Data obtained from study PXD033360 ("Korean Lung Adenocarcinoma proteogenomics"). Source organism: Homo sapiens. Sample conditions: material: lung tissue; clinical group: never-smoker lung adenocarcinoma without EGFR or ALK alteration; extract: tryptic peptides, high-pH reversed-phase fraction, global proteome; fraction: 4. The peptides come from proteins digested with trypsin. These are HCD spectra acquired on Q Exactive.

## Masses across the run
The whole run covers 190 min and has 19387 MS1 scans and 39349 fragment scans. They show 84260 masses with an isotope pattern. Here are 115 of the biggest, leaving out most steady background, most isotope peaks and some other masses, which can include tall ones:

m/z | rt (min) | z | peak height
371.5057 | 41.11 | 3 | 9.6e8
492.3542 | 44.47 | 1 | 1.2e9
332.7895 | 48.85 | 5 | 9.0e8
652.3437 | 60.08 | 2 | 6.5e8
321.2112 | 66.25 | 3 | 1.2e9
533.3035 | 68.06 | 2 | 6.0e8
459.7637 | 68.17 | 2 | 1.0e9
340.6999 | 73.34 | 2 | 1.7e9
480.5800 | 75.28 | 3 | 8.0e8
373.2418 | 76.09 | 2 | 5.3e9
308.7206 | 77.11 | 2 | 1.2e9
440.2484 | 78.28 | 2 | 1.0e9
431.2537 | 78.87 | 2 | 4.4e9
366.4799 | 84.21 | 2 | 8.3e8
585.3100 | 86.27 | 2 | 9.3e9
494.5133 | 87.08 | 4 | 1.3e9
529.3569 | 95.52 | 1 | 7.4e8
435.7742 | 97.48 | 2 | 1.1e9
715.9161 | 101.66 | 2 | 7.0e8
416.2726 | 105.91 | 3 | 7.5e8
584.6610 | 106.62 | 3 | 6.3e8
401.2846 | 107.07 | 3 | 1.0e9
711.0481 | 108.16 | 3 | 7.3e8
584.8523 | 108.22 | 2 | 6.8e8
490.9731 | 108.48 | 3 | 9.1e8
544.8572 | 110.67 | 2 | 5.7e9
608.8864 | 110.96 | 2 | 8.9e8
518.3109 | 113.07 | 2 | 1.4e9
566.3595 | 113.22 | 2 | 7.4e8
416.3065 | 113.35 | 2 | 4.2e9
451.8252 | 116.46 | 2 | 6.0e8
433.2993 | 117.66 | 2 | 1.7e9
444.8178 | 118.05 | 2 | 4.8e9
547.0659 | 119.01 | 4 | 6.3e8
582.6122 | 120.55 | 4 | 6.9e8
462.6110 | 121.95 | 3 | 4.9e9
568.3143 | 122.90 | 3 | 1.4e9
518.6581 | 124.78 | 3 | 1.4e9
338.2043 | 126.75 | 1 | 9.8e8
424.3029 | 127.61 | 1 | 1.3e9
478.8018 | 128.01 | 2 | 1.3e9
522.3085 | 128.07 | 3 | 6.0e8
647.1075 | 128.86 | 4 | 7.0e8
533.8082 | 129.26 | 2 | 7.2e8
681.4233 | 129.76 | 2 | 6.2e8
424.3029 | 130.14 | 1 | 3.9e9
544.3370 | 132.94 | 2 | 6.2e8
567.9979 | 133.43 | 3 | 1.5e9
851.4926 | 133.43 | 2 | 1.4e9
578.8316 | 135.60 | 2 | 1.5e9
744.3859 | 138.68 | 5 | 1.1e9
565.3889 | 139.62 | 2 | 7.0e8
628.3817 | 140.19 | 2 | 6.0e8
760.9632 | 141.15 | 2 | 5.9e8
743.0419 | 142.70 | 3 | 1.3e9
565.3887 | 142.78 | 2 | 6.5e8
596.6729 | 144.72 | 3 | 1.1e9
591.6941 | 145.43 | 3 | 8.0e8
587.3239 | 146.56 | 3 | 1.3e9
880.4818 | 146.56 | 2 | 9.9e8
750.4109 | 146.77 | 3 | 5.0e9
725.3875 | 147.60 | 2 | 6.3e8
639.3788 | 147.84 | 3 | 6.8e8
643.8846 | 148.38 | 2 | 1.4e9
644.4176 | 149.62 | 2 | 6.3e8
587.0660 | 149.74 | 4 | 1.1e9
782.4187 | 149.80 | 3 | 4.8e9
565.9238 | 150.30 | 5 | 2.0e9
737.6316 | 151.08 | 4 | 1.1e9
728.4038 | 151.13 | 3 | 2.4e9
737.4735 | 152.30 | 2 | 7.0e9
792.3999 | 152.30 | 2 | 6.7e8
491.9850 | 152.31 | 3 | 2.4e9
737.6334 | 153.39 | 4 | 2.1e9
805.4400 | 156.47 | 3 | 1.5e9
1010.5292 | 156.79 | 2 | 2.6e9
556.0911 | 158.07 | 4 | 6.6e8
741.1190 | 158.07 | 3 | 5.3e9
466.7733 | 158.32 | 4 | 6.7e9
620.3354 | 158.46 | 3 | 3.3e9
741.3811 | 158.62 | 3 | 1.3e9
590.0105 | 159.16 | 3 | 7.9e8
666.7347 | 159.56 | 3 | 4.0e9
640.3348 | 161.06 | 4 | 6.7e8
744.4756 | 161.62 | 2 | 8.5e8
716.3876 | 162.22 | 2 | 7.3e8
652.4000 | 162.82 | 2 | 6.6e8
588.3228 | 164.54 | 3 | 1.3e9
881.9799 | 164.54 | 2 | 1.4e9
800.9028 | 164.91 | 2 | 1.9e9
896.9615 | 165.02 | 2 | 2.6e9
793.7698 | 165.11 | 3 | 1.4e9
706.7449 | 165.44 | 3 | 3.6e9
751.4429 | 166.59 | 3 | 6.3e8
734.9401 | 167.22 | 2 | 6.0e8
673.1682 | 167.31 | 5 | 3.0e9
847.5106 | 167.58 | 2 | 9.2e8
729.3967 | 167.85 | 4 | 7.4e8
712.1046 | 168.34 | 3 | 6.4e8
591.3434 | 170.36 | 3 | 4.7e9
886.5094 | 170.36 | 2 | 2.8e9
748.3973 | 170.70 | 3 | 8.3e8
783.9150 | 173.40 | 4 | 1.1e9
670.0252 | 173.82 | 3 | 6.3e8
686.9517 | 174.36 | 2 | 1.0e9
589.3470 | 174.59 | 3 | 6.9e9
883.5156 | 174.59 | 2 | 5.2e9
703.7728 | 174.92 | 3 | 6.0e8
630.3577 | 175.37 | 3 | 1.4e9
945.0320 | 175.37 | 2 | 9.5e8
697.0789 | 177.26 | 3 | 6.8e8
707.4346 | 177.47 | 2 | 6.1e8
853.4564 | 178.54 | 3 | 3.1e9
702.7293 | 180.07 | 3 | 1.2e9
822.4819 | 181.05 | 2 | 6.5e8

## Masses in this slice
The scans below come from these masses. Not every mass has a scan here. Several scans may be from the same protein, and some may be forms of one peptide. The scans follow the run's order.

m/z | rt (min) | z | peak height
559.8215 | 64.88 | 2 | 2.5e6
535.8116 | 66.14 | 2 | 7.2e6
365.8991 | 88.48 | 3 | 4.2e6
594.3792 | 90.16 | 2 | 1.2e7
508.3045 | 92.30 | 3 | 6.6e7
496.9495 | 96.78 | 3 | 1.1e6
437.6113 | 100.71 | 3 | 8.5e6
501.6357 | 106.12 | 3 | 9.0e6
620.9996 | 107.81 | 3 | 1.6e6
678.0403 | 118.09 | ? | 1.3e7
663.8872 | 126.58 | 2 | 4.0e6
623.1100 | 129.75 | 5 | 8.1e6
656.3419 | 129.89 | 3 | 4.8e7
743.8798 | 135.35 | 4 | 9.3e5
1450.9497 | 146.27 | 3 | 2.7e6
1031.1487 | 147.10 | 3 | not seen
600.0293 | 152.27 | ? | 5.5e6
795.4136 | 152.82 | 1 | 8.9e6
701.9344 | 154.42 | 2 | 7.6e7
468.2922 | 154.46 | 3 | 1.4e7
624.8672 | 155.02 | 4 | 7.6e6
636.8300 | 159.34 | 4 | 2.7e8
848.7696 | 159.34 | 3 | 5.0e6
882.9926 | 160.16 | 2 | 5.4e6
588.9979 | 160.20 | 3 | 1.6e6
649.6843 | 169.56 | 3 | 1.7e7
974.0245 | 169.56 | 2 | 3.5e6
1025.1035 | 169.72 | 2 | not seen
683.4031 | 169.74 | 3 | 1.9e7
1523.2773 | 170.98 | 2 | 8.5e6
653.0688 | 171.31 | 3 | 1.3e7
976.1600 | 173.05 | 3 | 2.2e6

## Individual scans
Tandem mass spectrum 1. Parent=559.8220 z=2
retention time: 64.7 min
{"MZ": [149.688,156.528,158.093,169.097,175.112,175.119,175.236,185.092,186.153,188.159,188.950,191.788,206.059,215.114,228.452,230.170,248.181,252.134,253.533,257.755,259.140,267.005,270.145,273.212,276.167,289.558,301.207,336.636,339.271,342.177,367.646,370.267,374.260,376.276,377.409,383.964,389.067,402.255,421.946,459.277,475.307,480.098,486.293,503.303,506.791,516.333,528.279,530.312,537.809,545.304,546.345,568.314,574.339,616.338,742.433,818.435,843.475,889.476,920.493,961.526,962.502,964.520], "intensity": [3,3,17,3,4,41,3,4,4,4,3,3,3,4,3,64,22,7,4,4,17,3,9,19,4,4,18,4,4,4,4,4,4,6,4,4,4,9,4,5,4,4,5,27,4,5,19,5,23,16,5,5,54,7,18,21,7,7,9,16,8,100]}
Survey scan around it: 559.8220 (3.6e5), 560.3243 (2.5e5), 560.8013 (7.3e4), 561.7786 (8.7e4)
What each peak is:
175.119  y1+
276.167  y2+
545.304  y5+
616.338  y6+
818.435  y8+
301.207  b1+
402.255  b2+
503.303  b3+
574.339  b4+
742.433  b6+
843.475  b7+
158.093  y1-NH3+
259.140  y2-NH3+
528.279  y5-NH3+
273.212  a1+
374.260  a2+
475.307  a3+
546.345  a4+
169.097  internal AP
252.134  internal TAP-H2O
270.145  internal TAP
230.170  cleaved tag
Assignment: (+229.16)-ATTAPATTR - confident
Protein: Immunoglobulin delta heavy chain (P0DOX3) (or a close relative)

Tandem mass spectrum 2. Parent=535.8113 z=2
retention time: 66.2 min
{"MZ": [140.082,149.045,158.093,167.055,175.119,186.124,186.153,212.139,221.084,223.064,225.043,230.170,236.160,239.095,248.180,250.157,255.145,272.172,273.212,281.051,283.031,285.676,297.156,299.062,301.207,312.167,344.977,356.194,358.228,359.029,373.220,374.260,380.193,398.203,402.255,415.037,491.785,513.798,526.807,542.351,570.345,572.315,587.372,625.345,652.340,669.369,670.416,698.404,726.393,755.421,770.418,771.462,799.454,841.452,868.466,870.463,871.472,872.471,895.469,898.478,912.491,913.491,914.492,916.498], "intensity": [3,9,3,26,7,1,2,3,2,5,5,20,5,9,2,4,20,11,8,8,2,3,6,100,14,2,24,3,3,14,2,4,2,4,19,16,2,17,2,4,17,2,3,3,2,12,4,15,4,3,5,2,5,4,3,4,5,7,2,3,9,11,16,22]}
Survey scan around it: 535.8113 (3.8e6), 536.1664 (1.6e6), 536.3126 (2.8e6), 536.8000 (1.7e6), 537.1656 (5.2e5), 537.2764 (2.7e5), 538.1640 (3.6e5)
What each peak is:
175.119  y1+
272.172  y2+
373.220  y3+
572.315  y5+
669.369  y6+
770.418  y7+
301.207  b1+
402.255  b2+
570.345  b4+
698.404  b5+
799.454  b6+
158.093  y1-NH3+
255.145  y2-NH3+
356.194  y3-NH3+
652.340  y6-NH3+
273.212  a1+
374.260  a2+
542.351  a4+
771.462  a6+
526.807  parent-H2O++
297.156  internal PAQ
398.203  internal TPAQ
230.170  cleaved tag
Assignment: (+229.16)-ATPAQTPR - confident
Protein: DNA replication licensing factor MCM4 (MCM4, P33991)

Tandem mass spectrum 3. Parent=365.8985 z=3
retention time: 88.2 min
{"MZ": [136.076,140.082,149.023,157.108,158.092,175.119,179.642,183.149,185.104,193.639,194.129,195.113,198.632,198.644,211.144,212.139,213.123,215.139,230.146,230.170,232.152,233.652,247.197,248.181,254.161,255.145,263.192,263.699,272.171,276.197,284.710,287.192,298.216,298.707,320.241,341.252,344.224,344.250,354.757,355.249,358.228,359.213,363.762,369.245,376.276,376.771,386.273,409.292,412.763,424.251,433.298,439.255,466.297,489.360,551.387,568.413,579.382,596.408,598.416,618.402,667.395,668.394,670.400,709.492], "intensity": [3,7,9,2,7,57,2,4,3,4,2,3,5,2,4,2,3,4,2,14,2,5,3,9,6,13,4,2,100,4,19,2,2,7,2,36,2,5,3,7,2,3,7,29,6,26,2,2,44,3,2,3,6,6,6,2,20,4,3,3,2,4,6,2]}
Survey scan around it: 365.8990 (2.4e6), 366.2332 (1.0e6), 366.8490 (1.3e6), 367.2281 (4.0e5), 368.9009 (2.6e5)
What each peak is:
175.119  y1+
272.171  y2+
386.273  b1+
193.639  b1++
596.408  b3+
298.707  b3++
709.492  b4+
355.249  b4++
412.763  b5++
157.108  y1-H2O+
158.092  y1-NH3+
254.161  y2-H2O+
255.145  y2-NH3+
466.297  b2-NH3+
233.652  b2-NH3++
579.382  b3-NH3+
568.413  a3+
183.149  internal PL-CO
211.144  internal PL
439.255  internal PLLD
230.170  cleaved tag
Assignment: (+229.16)-RPLLDPR - confident
Protein: NudC domain-containing protein 1 (NUDCD1, Q96RS6)

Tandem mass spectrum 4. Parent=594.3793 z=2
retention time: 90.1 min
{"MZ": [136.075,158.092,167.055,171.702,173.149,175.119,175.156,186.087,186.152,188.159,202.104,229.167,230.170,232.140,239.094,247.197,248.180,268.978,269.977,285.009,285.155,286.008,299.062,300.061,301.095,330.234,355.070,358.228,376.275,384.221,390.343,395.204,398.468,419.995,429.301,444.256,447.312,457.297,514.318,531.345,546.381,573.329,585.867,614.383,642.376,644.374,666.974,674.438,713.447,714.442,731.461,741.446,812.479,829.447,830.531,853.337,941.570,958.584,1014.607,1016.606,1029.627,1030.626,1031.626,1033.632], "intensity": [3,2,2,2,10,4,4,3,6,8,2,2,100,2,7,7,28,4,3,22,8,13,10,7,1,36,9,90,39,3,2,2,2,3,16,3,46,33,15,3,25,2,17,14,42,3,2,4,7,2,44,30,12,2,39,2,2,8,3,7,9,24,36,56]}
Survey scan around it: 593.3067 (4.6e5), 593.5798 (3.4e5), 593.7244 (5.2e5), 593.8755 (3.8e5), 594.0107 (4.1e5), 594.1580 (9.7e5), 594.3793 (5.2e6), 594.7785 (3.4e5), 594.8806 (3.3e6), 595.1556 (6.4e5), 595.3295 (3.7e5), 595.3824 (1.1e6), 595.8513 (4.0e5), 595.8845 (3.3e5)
What each peak is:
376.275  y1+
447.312  y2+
546.381  y3+
674.438  y4+
731.461  y5+
830.531  y6+
358.228  b1+
457.297  b2+
514.318  b3+
642.376  b4+
741.446  b5+
812.479  b6+
330.234  a1+
429.301  a2+
614.383  a4+
713.447  a5+
585.867  parent-NH3++
158.092  internal GQ-CO
186.087  internal GQ
285.155  internal VGQ
384.221  internal VGQV
230.170  cleaved tag
Assignment: (+229.16)-QVGQVAK(+229.16) - confident
Protein: NudC domain-containing protein 1 (NUDCD1, Q96RS6)

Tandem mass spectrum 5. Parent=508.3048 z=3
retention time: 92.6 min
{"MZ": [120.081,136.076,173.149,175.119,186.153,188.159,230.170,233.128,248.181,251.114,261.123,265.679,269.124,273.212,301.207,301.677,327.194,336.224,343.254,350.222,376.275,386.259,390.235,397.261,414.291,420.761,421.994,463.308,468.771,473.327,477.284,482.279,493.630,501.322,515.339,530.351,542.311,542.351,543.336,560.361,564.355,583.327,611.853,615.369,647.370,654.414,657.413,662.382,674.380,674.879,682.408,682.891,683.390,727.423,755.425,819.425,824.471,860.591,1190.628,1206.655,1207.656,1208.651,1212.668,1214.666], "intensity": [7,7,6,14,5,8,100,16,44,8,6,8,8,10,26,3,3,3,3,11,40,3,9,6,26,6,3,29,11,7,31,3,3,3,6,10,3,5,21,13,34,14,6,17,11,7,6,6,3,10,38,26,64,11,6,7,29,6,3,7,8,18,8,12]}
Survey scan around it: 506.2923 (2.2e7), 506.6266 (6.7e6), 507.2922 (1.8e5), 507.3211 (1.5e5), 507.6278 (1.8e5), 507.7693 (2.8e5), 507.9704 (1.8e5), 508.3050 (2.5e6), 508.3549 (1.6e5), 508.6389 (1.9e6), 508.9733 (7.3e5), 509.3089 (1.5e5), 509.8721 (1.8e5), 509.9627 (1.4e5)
What each peak is:
376.275  y1+
463.308  y2+
564.355  y3+
727.423  y4+
824.471  y5+
611.853  y8++
301.207  b1+
414.291  b2+
543.336  b3+
350.222  b4++
482.279  y6-NH3++
682.408  b4-NH3+
390.235  b5-NH3++
273.212  a1+
515.339  a3+
136.076  immonium Y
230.170  cleaved tag
Assignment: (+229.16)-ALERPYTSK(+229.16) - confident
Protein: N-acetylneuraminate-9-phosphate synthase (NANS, Q9NR45)

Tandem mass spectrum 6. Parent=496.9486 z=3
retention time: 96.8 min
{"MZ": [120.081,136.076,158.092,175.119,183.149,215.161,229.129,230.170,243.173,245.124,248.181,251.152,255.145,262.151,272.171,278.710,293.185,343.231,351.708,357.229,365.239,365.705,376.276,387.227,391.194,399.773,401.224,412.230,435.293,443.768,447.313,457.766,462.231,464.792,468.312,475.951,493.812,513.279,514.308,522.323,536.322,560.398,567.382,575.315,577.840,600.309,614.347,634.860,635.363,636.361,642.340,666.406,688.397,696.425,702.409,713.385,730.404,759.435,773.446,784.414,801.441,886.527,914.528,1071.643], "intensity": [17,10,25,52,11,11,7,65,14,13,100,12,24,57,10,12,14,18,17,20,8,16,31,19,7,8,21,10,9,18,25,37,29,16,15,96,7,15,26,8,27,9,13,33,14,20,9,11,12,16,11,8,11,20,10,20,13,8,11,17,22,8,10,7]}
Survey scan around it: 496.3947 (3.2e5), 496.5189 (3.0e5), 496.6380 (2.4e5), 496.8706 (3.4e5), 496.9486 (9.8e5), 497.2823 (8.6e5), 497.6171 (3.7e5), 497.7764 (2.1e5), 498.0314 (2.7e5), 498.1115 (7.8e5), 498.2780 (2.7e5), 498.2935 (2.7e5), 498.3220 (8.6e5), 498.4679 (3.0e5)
What each peak is:
175.119  y1+
262.151  y2+
391.194  y3+
462.231  y4+
575.315  y5+
688.397  y6+
759.435  y7+
251.152  b2++
730.404  b5+
365.705  b5++
801.441  b6+
401.224  b6++
914.528  b7+
457.766  b7++
514.308  b8++
614.347  b10++
158.092  y1-NH3+
245.124  y2-NH3+
642.340  b4-NH3+
784.414  b6-NH3+
702.409  a5+
773.446  a6+
886.527  a7+
230.170  cleaved tag
Assignment: (+229.16)-RDTGAALLAESR - confident
Protein: Sulfhydryl oxidase 1 (QSOX1, O00391)

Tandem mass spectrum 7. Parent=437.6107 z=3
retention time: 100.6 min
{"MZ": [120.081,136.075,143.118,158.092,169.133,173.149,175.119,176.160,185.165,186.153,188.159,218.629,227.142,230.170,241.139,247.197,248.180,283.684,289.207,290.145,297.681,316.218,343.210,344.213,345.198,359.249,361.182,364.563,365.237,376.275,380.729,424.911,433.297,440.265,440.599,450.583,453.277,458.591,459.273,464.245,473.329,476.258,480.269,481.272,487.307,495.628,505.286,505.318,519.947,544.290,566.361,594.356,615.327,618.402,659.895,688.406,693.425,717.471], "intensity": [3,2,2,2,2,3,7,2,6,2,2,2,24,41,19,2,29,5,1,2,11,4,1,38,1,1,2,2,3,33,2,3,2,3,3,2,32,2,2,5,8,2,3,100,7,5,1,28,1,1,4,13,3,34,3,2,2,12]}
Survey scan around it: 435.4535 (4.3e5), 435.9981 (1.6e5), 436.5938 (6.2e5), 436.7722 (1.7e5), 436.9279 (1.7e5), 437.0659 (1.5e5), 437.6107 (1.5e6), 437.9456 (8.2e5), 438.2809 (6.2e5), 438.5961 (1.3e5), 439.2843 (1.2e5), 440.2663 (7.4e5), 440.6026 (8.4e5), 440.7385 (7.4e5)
What each peak is:
376.275  y1+
505.318  y2+
618.402  y3+
717.471  y4+
344.213  b1+
481.272  b2+
241.139  b2++
594.356  b3+
297.681  b3++
693.425  b4+
359.249  y1-NH3+
487.307  y2-H2O+
464.245  b2-NH3+
459.273  b6-H2O++
316.218  a1+
453.277  a2+
566.361  a3+
230.170  cleaved tag
Assignment: (+229.16)-NHLVLEK(+229.16) - confident
Protein: Protein mono-ADP-ribosyltransferase PARP14 (PARP14, Q460N5)

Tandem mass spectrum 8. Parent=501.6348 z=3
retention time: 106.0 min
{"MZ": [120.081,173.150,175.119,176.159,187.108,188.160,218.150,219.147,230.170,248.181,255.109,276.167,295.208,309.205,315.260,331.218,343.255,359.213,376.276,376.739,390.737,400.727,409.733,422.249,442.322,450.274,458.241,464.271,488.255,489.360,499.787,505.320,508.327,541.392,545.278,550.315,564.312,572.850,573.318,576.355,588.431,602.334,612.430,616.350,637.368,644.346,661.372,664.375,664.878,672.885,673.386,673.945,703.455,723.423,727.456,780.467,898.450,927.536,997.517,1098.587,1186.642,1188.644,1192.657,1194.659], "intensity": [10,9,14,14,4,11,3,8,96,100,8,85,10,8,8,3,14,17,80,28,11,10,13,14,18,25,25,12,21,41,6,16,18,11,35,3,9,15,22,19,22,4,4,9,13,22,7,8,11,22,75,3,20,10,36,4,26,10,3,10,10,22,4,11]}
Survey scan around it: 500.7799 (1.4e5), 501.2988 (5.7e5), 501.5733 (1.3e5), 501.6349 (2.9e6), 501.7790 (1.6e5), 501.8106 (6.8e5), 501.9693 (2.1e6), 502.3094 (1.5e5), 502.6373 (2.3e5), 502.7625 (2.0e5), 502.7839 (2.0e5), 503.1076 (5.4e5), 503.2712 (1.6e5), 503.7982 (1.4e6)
What each peak is:
376.276  y1+
489.360  y2+
588.431  y3+
703.455  y4+
508.327  y7++
572.850  y8++
359.213  b1+
488.255  b2+
545.278  b3+
644.346  b4+
400.727  b5++
458.241  b6++
564.312  b8++
898.450  b6-NH3+
997.517  b7-NH3+
331.218  a1+
616.350  a4+
230.170  cleaved tag
Assignment: (+229.16)-EEGVRDVLK(+229.16) - confident
Protein: Isoleucine--tRNA ligase, cytoplasmic (IARS1, P41252)

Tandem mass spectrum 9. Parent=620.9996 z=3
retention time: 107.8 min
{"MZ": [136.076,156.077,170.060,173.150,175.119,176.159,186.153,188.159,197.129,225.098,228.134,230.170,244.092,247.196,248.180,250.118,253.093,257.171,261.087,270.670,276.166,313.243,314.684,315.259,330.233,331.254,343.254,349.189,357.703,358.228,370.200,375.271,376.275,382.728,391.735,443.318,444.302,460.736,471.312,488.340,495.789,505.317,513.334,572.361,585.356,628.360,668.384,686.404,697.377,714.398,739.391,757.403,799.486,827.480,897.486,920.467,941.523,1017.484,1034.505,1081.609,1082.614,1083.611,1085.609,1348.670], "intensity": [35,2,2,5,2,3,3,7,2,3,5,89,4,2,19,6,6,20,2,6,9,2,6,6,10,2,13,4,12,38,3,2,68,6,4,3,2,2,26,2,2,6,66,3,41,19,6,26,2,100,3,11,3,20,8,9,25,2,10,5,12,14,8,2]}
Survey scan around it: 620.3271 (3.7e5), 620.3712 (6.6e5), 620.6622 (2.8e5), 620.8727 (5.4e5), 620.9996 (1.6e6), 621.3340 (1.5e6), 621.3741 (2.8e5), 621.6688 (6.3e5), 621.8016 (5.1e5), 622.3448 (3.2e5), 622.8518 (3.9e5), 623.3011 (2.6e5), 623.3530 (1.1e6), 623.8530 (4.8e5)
What each peak is:
376.275  y1+
513.334  y2+
257.171  y2++
628.360  y3+
314.684  y3++
757.403  y4+
920.467  y5+
460.736  y5++
1034.505  y6+
358.228  b1+
471.312  b2+
585.356  b3+
714.398  b4+
827.480  b5+
941.523  b6+
739.391  y4-H2O+
370.200  y4-H2O++
1017.484  y6-NH3+
697.377  b4-NH3+
330.233  a1+
443.318  a2+
686.404  a4+
799.486  a5+
225.098  internal DH-CO
228.134  internal LN
244.092  internal NE
253.093  internal DH
136.076  immonium Y
230.170  cleaved tag
Assignment: (+229.16)-QLNEINYEDHK(+229.16) - confident
Protein: Complement factor B (CFB, P00751)

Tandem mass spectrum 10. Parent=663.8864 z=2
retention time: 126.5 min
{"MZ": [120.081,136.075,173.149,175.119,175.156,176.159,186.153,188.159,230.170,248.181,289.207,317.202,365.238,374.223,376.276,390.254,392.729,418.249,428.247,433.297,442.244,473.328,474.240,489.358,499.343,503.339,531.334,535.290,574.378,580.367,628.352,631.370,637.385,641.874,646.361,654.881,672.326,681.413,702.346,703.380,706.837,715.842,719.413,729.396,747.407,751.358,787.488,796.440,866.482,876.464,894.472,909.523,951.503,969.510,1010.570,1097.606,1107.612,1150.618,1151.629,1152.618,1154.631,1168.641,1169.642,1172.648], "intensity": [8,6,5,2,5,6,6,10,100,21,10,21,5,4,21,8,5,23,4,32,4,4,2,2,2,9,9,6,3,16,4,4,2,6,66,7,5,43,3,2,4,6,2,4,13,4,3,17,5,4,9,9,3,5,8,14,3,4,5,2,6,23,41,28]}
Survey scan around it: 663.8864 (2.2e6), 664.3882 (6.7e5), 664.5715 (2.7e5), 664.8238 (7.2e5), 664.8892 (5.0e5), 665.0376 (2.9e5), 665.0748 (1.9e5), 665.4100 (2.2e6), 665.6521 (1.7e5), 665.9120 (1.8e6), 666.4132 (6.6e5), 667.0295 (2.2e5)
What each peak is:
376.276  y1+
433.297  y2+
580.367  y3+
681.413  y4+
796.440  y5+
909.523  y6+
1010.570  y7+
317.202  b1+
418.249  b2+
531.334  b3+
646.361  b4+
747.407  b5+
894.472  b6+
951.503  b7+
628.352  b4-H2O+
729.396  b5-H2O+
876.464  b6-H2O+
289.207  a1+
390.254  a2+
503.339  a3+
719.413  a5+
866.482  a6+
654.881  parent-H2O++
120.081  immonium F
230.170  cleaved tag
Assignment: (+229.16)-STLDTFGK(+229.16) - confident
Protein: Peroxisomal trans-2-enoyl-CoA reductase (PECR, Q9BY49)

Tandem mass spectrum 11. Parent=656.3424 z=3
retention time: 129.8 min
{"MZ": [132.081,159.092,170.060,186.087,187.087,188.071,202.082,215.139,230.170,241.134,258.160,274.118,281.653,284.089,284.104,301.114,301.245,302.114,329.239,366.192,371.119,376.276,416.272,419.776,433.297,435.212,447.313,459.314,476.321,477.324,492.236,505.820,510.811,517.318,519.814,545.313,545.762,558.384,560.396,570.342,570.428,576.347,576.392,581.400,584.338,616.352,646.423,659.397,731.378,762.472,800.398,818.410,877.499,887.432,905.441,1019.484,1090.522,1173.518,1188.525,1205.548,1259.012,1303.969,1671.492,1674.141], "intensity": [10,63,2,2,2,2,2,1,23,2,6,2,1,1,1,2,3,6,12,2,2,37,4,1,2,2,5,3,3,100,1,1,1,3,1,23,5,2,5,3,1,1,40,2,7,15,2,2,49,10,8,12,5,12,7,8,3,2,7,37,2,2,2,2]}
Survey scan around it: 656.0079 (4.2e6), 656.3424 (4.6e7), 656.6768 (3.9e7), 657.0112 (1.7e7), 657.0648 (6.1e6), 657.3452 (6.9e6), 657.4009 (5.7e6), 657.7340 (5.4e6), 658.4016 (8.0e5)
What each peak is:
376.276  y1+
477.324  y2+
576.392  y3+
762.472  y4+
877.499  y5+
329.239  b1+
416.272  b2+
545.313  b3+
616.352  b4+
731.378  b5+
818.410  b6+
905.441  b7+
1019.484  b8+
1090.522  b9+
1205.548  b10+
459.314  y2-H2O+
558.384  y3-H2O+
800.398  b6-H2O+
887.432  b7-H2O+
1188.525  b10-NH3+
301.245  a1+
517.318  a3+
186.087  internal NA
202.082  internal SN
274.118  internal DW-CO
301.114  internal NAD
302.114  internal DW
159.092  immonium W
230.170  cleaved tag
Assignment: (+229.16)-VSEADSSNADWVTK(+229.16) - confident
Protein: Complement factor B (CFB, P00751)

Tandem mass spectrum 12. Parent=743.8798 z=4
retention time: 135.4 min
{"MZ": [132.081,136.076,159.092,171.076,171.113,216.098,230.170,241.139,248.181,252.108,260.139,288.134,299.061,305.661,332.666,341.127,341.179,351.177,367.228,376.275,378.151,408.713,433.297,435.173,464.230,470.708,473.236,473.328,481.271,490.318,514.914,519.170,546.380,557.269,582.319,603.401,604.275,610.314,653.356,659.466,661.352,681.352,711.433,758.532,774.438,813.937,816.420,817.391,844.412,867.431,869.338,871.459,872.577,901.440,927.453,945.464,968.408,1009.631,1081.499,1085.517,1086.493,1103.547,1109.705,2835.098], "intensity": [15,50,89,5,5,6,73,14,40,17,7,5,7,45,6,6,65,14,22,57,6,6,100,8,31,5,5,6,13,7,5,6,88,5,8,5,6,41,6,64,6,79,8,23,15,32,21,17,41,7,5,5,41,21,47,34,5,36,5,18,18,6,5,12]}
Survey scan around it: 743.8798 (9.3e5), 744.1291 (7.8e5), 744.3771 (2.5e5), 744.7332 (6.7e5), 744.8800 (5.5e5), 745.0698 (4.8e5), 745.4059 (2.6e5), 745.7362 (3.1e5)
What each peak is:
376.275  y1+
433.297  y2+
546.380  y3+
659.466  y4+
758.532  y5+
872.577  y6+
1009.631  y7+
813.937  y12++
367.228  b1+
481.271  b2+
241.139  b2++
610.314  b3+
305.661  b3++
681.352  b4+
341.179  b4++
844.412  b5+
945.464  b6+
473.236  b6++
332.666  b4-NH3++
927.453  b6-H2O+
464.230  b6-H2O++
557.269  b7-H2O++
582.319  a3+
653.356  a4+
816.420  a5+
171.113  internal IG
216.098  internal TN
252.108  internal HN
260.139  internal TW-CO
288.134  internal TW
351.177  internal VHN
519.170  internal PTC(+57.02)C(+57.02)
136.076  immonium Y
159.092  immonium W
230.170  cleaved tag
Assignment: (+229.16)-HNEAYTWTNPTC(+57.02)C(+57.02)VHNVIIGK(+229.16) - confident
Protein: Oxysterol-binding protein-related protein 2 (OSBPL2, Q9H1P3)

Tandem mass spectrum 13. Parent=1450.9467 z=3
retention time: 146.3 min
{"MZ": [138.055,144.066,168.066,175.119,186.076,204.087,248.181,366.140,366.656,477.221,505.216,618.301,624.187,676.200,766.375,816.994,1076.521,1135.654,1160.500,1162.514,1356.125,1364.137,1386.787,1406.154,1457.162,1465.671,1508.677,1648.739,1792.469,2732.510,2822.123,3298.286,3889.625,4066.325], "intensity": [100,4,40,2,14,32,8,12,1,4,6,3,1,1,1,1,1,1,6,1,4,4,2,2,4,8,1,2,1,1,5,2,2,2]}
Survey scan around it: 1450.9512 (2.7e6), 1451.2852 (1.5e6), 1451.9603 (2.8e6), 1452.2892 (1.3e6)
What each peak is: no assignments
Assignment: unidentified

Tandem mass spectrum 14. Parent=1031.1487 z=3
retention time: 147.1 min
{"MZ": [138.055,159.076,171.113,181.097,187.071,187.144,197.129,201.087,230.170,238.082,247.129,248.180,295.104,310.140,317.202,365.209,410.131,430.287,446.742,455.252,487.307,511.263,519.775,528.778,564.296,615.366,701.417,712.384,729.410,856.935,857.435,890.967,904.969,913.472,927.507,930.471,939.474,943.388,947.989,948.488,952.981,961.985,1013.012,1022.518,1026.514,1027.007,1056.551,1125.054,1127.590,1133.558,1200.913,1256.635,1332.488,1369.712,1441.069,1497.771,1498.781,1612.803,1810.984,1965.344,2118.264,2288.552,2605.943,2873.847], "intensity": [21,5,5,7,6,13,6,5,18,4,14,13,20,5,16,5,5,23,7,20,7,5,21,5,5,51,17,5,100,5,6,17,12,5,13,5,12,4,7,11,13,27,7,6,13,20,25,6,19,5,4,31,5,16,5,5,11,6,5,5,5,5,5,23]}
What each peak is:
247.129  y2+
317.202  b1+
430.287  b2+
487.307  b3+
615.366  b4+
729.410  b5+
927.507  b7+
1056.551  b8+
1127.590  b9+
1256.635  b10+
1369.712  b11+
1497.771  b12+
1612.803  b13+
712.384  b5-NH3+
701.417  a5+
159.076  internal GT
171.113  internal LG
187.071  internal DA
201.087  internal EA
230.170  cleaved tag
Assignment: (+229.16)-SLGQNPTEAELQDM(+15.99)INEVDADGNGTID - confident
Protein: Calmodulin-1 (CALM1, P0DP23)

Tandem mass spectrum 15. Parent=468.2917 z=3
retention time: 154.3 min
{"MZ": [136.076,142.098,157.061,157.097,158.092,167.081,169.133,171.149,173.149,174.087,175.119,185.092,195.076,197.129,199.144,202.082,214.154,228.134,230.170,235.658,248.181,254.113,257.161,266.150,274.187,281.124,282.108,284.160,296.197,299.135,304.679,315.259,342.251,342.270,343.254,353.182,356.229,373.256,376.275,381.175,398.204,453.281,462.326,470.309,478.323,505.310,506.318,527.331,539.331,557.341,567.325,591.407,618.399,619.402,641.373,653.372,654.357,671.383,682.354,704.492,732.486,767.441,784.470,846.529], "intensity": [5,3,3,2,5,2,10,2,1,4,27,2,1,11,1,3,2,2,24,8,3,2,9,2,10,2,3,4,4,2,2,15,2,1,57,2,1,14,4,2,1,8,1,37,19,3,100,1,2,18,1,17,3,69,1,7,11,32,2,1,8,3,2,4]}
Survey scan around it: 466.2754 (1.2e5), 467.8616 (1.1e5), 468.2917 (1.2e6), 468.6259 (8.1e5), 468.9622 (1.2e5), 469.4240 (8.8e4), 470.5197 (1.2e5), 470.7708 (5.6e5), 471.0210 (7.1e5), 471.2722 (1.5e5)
What each peak is:
175.119  y1+
274.187  y2+
373.256  y3+
470.309  y4+
235.658  y4++
557.341  y5+
671.383  y6+
784.470  y7+
343.254  b1+
506.318  b2+
619.402  b3+
732.486  b4+
846.529  b5+
158.092  y1-NH3+
257.161  y2-NH3+
356.229  y3-NH3+
453.281  y4-NH3+
539.331  y5-H2O+
653.372  y6-H2O+
654.357  y6-NH3+
767.441  y7-NH3+
315.259  a1+
478.323  a2+
591.407  a3+
704.492  a4+
157.097  internal SP-CO
167.081  internal SP-H2O
169.133  internal PV-CO
171.149  internal VV-CO
174.087  internal NS-CO
185.092  internal SP
197.129  internal PV
199.144  internal VV
202.082  internal NS
228.134  internal IN
266.150  internal SPV-H2O
281.124  internal NSP-H2O
284.160  internal SPV
296.197  internal PVV
299.135  internal NSP
398.204  internal NSPV
136.076  immonium Y
230.170  cleaved tag
Assignment: (+229.16)-LYLINSPVVR - confident
Protein: Isoleucine--tRNA ligase, cytoplasmic (IARS1, P41252)

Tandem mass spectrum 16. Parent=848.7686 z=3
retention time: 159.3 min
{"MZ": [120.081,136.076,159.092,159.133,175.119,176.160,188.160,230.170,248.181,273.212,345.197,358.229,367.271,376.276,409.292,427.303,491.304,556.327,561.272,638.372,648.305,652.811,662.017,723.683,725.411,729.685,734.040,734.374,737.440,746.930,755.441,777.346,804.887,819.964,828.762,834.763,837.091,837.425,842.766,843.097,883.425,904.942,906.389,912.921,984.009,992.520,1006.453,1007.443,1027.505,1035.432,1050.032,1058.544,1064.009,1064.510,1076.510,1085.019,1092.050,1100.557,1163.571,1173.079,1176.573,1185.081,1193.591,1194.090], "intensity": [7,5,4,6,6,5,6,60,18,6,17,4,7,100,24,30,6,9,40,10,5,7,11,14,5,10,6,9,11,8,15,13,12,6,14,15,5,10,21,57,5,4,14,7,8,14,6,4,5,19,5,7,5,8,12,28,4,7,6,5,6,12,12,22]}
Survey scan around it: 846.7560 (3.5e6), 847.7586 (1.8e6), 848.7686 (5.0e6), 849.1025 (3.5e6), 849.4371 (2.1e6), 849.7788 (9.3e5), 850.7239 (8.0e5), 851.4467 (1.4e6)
What each peak is:
376.276  y1+
491.304  y2+
638.372  y3+
737.440  y4+
556.327  y7++
755.441  y10++
819.964  y11++
992.520  y14++
662.017  y14+++
1050.032  y15++
1100.557  y16++
734.040  y16+++
345.197  b1+
561.272  b3+
648.305  b4+
777.346  b5+
906.389  b6+
1035.432  b7+
652.811  b9++
1027.505  b15++
1085.019  b16++
746.930  y10-NH3++
984.009  y14-NH3++
1092.050  y16-NH3++
1076.510  b16-NH3++
1007.443  a7+
842.766  parent-H2O+++
843.097  parent-NH3+++
120.081  immonium F
230.170  cleaved tag
734.374  y16+++ iso1
Assignment: (+229.16)-DTDSEEEIREAFRVFDK(+229.16) - confident
Protein: Calmodulin-1 (CALM1, P0DP23)

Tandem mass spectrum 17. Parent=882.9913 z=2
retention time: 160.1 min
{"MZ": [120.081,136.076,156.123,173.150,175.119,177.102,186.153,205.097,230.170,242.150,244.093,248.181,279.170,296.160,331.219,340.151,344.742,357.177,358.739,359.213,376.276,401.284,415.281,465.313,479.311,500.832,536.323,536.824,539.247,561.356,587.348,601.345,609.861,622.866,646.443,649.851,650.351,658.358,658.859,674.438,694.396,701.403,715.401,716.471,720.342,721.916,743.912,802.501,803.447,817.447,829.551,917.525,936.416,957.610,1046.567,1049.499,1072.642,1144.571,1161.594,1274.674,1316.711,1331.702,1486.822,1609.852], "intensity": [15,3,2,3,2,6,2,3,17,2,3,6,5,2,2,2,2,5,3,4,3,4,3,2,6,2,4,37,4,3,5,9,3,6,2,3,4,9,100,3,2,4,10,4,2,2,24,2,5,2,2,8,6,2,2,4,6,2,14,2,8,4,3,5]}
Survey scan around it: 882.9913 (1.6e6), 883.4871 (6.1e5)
What each peak is:
279.170  y2+
359.213  b1+
716.471  b2+
829.551  b3+
957.610  b4+
1072.642  b5+
536.824  b5++
601.345  b6++
1316.711  b7+
658.859  b7++
715.401  b8++
1486.822  b9+
743.912  b9++
817.447  b10++
649.851  b7-H2O++
650.351  b7-NH3++
331.219  a1+
177.102  internal GF-CO
205.097  internal GF
242.150  internal LQ
244.093  internal QD
357.177  internal LQD
120.081  immonium F
230.170  cleaved tag
Assignment: (+229.16)-EK(+229.16)LQDEDLGFL - confident
Protein: Complement factor B (CFB, P00751)

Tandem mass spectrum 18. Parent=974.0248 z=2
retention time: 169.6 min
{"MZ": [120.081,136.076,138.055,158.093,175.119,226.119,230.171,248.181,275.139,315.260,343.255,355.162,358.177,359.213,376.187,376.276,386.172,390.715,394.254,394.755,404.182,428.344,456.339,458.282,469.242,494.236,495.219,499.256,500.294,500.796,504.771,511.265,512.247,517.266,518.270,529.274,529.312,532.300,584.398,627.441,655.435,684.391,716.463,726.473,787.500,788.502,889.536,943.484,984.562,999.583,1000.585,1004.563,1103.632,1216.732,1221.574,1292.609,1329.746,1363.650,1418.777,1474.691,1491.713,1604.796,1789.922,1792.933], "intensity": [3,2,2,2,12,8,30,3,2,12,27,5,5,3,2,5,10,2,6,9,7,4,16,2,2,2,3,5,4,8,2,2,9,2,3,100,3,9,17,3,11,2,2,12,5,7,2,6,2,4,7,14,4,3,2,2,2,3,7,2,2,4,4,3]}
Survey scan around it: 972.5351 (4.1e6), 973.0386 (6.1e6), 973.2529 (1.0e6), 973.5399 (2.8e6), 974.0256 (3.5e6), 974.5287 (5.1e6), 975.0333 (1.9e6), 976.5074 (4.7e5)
What each peak is:
175.119  y1+
529.274  y4+
943.484  y8+
1221.574  y10+
1292.609  y11+
1363.650  y12+
1491.713  y13+
1604.796  y14+
343.255  b1+
456.339  b2+
584.398  b3+
655.435  b4+
726.473  b5+
889.536  b6+
1004.563  b7+
1103.632  b8+
1418.777  b11+
158.093  y1-NH3+
511.265  y4-H2O+
512.247  y4-NH3+
1474.691  y13-NH3+
315.260  a1+
428.344  a2+
627.441  a4+
226.119  internal PQ
355.162  internal PQE
136.076  immonium Y
230.171  cleaved tag
Assignment: (+229.16)-LIQAAYDVLSDPQER - confident
Protein: DnaJ homolog subfamily C member 21 (DNAJC21, Q5F1R6)

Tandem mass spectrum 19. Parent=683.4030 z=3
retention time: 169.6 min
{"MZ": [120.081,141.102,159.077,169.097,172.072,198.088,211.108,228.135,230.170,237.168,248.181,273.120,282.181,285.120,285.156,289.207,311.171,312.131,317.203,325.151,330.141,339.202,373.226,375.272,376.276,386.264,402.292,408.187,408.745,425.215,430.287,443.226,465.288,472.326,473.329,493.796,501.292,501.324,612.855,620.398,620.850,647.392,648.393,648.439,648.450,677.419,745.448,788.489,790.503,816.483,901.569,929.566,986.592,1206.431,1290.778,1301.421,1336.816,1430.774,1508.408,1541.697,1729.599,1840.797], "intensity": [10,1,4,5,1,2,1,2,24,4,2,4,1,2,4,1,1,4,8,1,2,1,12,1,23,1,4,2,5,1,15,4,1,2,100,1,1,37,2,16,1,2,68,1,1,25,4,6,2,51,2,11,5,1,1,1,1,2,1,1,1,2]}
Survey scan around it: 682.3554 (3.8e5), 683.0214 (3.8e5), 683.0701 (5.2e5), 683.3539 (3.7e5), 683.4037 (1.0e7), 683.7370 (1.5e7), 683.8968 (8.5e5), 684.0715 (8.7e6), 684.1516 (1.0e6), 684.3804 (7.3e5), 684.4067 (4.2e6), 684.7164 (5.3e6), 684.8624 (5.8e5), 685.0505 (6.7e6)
What each peak is:
376.276  y1+
473.329  y2+
237.168  y2++
620.398  y3+
677.419  y4+
790.503  y5+
317.203  b1+
430.287  b2+
501.324  b3+
648.393  b4+
745.448  b5+
816.483  b6+
929.566  b7+
986.592  b8+
289.207  a1+
402.292  a2+
788.489  a6+
901.569  a7+
141.102  internal PA-CO
159.077  internal GT
169.097  internal PA
172.072  internal GN
228.135  internal NL
273.120  internal TGN
282.181  internal PAI
285.156  internal GNL
330.141  internal GTGN
339.202  internal PAIG
120.081  immonium F
230.170  cleaved tag
Assignment: (+229.16)-SIAFPAIGTGNLGFPK(+229.16) - confident
Protein: Protein mono-ADP-ribosyltransferase PARP14 (PARP14, Q460N5)

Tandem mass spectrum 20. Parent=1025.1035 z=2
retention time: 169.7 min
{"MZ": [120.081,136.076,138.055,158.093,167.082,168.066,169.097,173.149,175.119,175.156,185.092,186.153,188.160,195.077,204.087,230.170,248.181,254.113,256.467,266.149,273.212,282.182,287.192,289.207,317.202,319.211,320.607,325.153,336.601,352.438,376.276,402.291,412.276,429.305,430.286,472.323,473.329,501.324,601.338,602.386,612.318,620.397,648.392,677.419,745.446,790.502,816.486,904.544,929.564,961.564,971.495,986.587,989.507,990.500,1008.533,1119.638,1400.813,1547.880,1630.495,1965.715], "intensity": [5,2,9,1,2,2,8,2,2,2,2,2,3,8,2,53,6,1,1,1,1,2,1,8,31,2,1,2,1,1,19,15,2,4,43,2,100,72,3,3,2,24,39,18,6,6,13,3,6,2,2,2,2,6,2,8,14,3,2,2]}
What each peak is:
376.276  y1+
473.329  y2+
620.397  y3+
677.419  y4+
790.502  y5+
904.544  y6+
961.564  y7+
1119.638  y9+
1400.813  y12+
1547.880  y13+
317.202  b1+
430.286  b2+
501.324  b3+
648.392  b4+
745.446  b5+
816.486  b6+
929.564  b7+
986.587  b8+
602.386  y3-H2O+
412.276  b2-H2O+
289.207  a1+
402.291  a2+
169.097  internal PA
282.182  internal PAI
120.081  immonium F
230.170  cleaved tag
Assignment: (+229.16)-SIAFPAIGTGNLGFPK(+229.16) via the M+1 peak - confident
Protein: Protein mono-ADP-ribosyltransferase PARP14 (PARP14, Q460N5)

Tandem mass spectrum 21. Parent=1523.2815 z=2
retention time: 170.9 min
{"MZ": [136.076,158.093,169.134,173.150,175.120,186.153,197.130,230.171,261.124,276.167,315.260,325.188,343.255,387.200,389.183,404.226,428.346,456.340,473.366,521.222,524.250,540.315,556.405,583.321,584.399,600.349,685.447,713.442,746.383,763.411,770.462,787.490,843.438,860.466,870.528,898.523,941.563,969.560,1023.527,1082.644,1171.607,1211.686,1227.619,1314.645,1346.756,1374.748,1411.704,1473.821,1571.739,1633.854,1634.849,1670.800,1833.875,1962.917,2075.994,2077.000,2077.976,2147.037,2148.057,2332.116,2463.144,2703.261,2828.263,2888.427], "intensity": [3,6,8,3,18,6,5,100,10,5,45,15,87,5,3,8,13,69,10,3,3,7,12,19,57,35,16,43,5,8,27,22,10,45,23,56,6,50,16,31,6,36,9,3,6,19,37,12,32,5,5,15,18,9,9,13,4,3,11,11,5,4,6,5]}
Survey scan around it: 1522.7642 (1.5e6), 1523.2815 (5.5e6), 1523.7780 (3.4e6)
What each peak is:
175.120  y1+
276.167  y2+
404.226  y3+
600.349  y5+
763.411  y6+
860.466  y7+
1023.527  y8+
1227.619  y10+
1314.645  y11+
1411.704  y12+
1571.739  y13+
1670.800  y14+
1833.875  y15+
1962.917  y16+
2075.994  y17+
2147.037  y18+
2332.116  y20+
343.255  b1+
456.340  b2+
584.399  b3+
713.442  b4+
770.462  b5+
898.523  b6+
969.560  b7+
1082.644  b8+
1211.686  b9+
1374.748  b10+
1473.821  b11+
1633.854  b12+
158.093  y1-NH3+
387.200  y3-NH3+
583.321  y5-NH3+
746.383  y6-NH3+
843.438  y7-NH3+
315.260  a1+
428.346  a2+
556.405  a3+
685.447  a4+
870.528  a6+
941.563  a7+
1346.756  a10+
169.134  internal PV-CO
197.130  internal PV
261.124  internal YP
325.188  internal PVQ
389.183  internal PSGF
136.076  immonium Y
230.171  cleaved tag
1634.849  b12+ iso1
2077.000  y17+ iso1
2148.057  y18+ iso1
Assignment: (+229.16)-LLQEGQALEYVC(+57.02)PSGFYPYPVQTR via the M+1 peak - confident
Protein: Complement factor B (CFB, P00751)

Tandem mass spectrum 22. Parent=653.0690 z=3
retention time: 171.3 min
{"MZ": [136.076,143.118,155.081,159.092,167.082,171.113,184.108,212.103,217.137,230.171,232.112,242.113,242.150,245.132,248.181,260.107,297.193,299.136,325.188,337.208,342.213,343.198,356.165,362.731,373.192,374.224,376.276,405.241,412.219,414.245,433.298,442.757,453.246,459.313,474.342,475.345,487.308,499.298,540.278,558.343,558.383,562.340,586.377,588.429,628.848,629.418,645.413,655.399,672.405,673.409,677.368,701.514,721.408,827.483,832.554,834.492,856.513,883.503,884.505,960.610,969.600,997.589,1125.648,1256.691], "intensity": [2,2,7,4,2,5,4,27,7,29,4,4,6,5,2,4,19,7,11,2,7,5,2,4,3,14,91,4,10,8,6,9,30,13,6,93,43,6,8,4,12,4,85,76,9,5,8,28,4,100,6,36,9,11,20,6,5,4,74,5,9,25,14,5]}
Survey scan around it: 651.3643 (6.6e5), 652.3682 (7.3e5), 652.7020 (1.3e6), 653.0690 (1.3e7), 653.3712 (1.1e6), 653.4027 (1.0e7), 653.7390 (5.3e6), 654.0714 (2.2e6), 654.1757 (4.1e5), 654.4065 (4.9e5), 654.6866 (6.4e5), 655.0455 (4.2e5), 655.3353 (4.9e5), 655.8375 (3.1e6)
What each peak is:
376.276  y1+
475.345  y2+
588.429  y3+
701.514  y4+
832.554  y5+
960.610  y6+
374.224  b2+
487.308  b3+
586.377  b4+
673.409  b5+
827.483  b7+
884.505  b8+
997.589  b9+
1125.648  b10+
1256.691  b11+
655.399  b5-H2O+
459.313  a3+
558.383  a4+
645.413  a5+
856.513  a8+
969.600  a9+
143.118  internal GL-CO
155.081  internal PG
171.113  internal GL
212.103  internal PGG
217.137  internal ML-CO
232.112  internal QM-CO
242.113  internal SPG
242.150  internal LQ
245.132  internal ML
260.107  internal QM
299.136  internal SPGG
325.188  internal PGGL
373.192  internal LQM
453.246  internal PGGLQ
230.171  cleaved tag
Assignment: (+229.16)-GSLVSPGGLQMLLVK(+229.16) - confident
Protein: Protein mono-ADP-ribosyltransferase PARP14 (PARP14, Q460N5)

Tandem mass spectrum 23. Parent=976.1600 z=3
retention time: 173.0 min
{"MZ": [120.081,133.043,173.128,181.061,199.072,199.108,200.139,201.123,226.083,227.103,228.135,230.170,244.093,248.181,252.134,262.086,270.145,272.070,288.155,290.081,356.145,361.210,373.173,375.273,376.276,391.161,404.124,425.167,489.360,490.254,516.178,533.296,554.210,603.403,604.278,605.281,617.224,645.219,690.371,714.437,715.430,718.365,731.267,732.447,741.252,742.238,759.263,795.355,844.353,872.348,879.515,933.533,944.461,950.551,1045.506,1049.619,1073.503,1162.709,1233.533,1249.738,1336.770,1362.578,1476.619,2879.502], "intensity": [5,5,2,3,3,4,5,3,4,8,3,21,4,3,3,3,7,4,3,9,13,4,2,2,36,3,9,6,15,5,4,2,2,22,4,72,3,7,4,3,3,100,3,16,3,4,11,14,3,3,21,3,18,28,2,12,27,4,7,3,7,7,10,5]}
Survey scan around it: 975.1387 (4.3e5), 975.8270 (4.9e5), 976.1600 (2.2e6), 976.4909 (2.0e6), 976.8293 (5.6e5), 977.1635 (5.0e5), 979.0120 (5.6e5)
What each peak is:
376.276  y1+
489.360  y2+
603.403  y3+
732.447  y4+
879.515  y5+
950.551  y6+
1049.619  y7+
1162.709  y8+
1249.738  y9+
1336.770  y10+
361.210  b1+
490.254  b2+
605.281  b3+
718.365  b4+
944.461  b6+
1073.503  b7+
1233.533  b8+
1362.578  b9+
1476.619  b10+
714.437  y4-H2O+
933.533  y6-NH3+
690.371  a4+
1045.506  a7+
173.128  internal IS-CO
199.108  internal PE-CO
200.139  internal NI-CO
201.123  internal IS
226.083  internal EN-H2O
227.103  internal PE
228.135  internal NI
244.093  internal EN
262.086  internal EC(+57.02)-CO
270.145  internal ISS-H2O
272.070  internal EC(+57.02)-H2O
288.155  internal ISS
290.081  internal EC(+57.02)
356.145  internal PEE
391.161  internal FEN
404.124  internal C(+57.02)EN
516.178  internal PEEC(+57.02)
645.219  internal PEEC(+57.02)E
759.263  internal PEEC(+57.02)EN
120.081  immonium F
133.043  immonium C(cam)
230.170  cleaved tag
Assignment: (+229.16)-MEDIPEEC(+57.02)ENISSLVAFENLK(+229.16) via the M+1 peak - confident
Protein: Protein mono-ADP-ribosyltransferase PARP14 (PARP14, Q460N5)

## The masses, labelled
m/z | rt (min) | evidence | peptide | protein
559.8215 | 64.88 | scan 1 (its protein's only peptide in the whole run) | (+229.16)-ATTAPATTR | Immunoglobulin delta heavy chain (P0DOX3) (or a close relative) (rests on one peptide)
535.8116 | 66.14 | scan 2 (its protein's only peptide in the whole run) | (+229.16)-ATPAQTPR | MCM4 (rests on one peptide)
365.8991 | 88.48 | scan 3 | (+229.16)-RPLLDPR | NUDCD1
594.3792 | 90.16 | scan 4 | (+229.16)-QVGQVAK(+229.16) | NUDCD1
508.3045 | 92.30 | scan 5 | (+229.16)-ALERPYTSK(+229.16) | NANS
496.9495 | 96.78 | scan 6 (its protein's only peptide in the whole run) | (+229.16)-RDTGAALLAESR | QSOX1 (rests on one peptide)
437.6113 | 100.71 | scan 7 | (+229.16)-NHLVLEK(+229.16) | PARP14
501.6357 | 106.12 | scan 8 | (+229.16)-EEGVRDVLK(+229.16) | IARS1
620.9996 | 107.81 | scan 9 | (+229.16)-QLNEINYEDHK(+229.16) | CFB
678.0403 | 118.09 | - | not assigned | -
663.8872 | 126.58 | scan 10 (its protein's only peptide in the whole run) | (+229.16)-STLDTFGK(+229.16) | PECR (rests on one peptide)
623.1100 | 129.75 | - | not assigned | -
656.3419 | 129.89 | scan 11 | (+229.16)-VSEADSSNADWVTK(+229.16) | CFB
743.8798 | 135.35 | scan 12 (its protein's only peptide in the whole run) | (+229.16)-HNEAYTWTNPTC(+57.02)C(+57.02)VHNVIIGK(+229.16) | OSBPL2 (rests on one peptide)
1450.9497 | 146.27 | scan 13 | not assigned | -
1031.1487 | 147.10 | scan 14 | (+229.16)-SLGQNPTEAELQDM(+15.99)INEVDADGNGTID | CALM1
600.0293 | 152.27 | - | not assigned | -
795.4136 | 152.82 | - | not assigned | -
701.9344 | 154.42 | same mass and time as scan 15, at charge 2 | (+229.16)-LYLINSPVVR | IARS1
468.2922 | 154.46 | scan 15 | (+229.16)-LYLINSPVVR | IARS1
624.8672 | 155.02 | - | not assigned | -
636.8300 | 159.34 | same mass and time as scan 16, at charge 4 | (+229.16)-DTDSEEEIREAFRVFDK(+229.16) | CALM1
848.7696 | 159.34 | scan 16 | (+229.16)-DTDSEEEIREAFRVFDK(+229.16) | CALM1
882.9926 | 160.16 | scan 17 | (+229.16)-EK(+229.16)LQDEDLGFL | CFB
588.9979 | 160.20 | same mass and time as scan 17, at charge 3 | (+229.16)-EK(+229.16)LQDEDLGFL | CFB
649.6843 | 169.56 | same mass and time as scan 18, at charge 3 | (+229.16)-LIQAAYDVLSDPQER | DNAJC21
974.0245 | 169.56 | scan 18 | (+229.16)-LIQAAYDVLSDPQER | DNAJC21
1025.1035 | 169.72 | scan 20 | (+229.16)-SIAFPAIGTGNLGFPK(+229.16) via the M+1 peak | PARP14
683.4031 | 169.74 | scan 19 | (+229.16)-SIAFPAIGTGNLGFPK(+229.16) | PARP14
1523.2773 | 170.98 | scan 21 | (+229.16)-LLQEGQALEYVC(+57.02)PSGFYPYPVQTR via the M+1 peak | CFB
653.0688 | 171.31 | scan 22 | (+229.16)-GSLVSPGGLQMLLVK(+229.16) | PARP14
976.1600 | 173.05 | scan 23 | (+229.16)-MEDIPEEC(+57.02)ENISSLVAFENLK(+229.16) via the M+1 peak | PARP14

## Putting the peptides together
- Scans 3 and 4: 2 peptides of NudC domain-containing protein 1 (NUDCD1, Q96RS6). These scans cover residues 13-19 and 538-544 of its 583 residues.
- Scans 7, 19, 20, 22 and 23: 4 peptides of Protein mono-ADP-ribosyltransferase PARP14 (PARP14, Q460N5). These scans cover residues 137-157, 1006-1020, 1126-1141 and 1416-1422 of its 1801 residues.
- Scans 8 and 15: 2 peptides of Isoleucine--tRNA ligase, cytoplasmic (IARS1, P41252). These scans cover residues 625-634 and 642-650 of its 1262 residues.
- Scans 9, 11, 17 and 21: 4 peptides of Complement factor B (CFB, P00751). These scans cover residues 51-74, 324-348 and 754-764 of its 764 residues.
- Scans 14 and 16: 2 peptides of Calmodulin-1 (CALM1, P0DP23). These scans cover residues 39-65 and 79-95 of its 149 residues.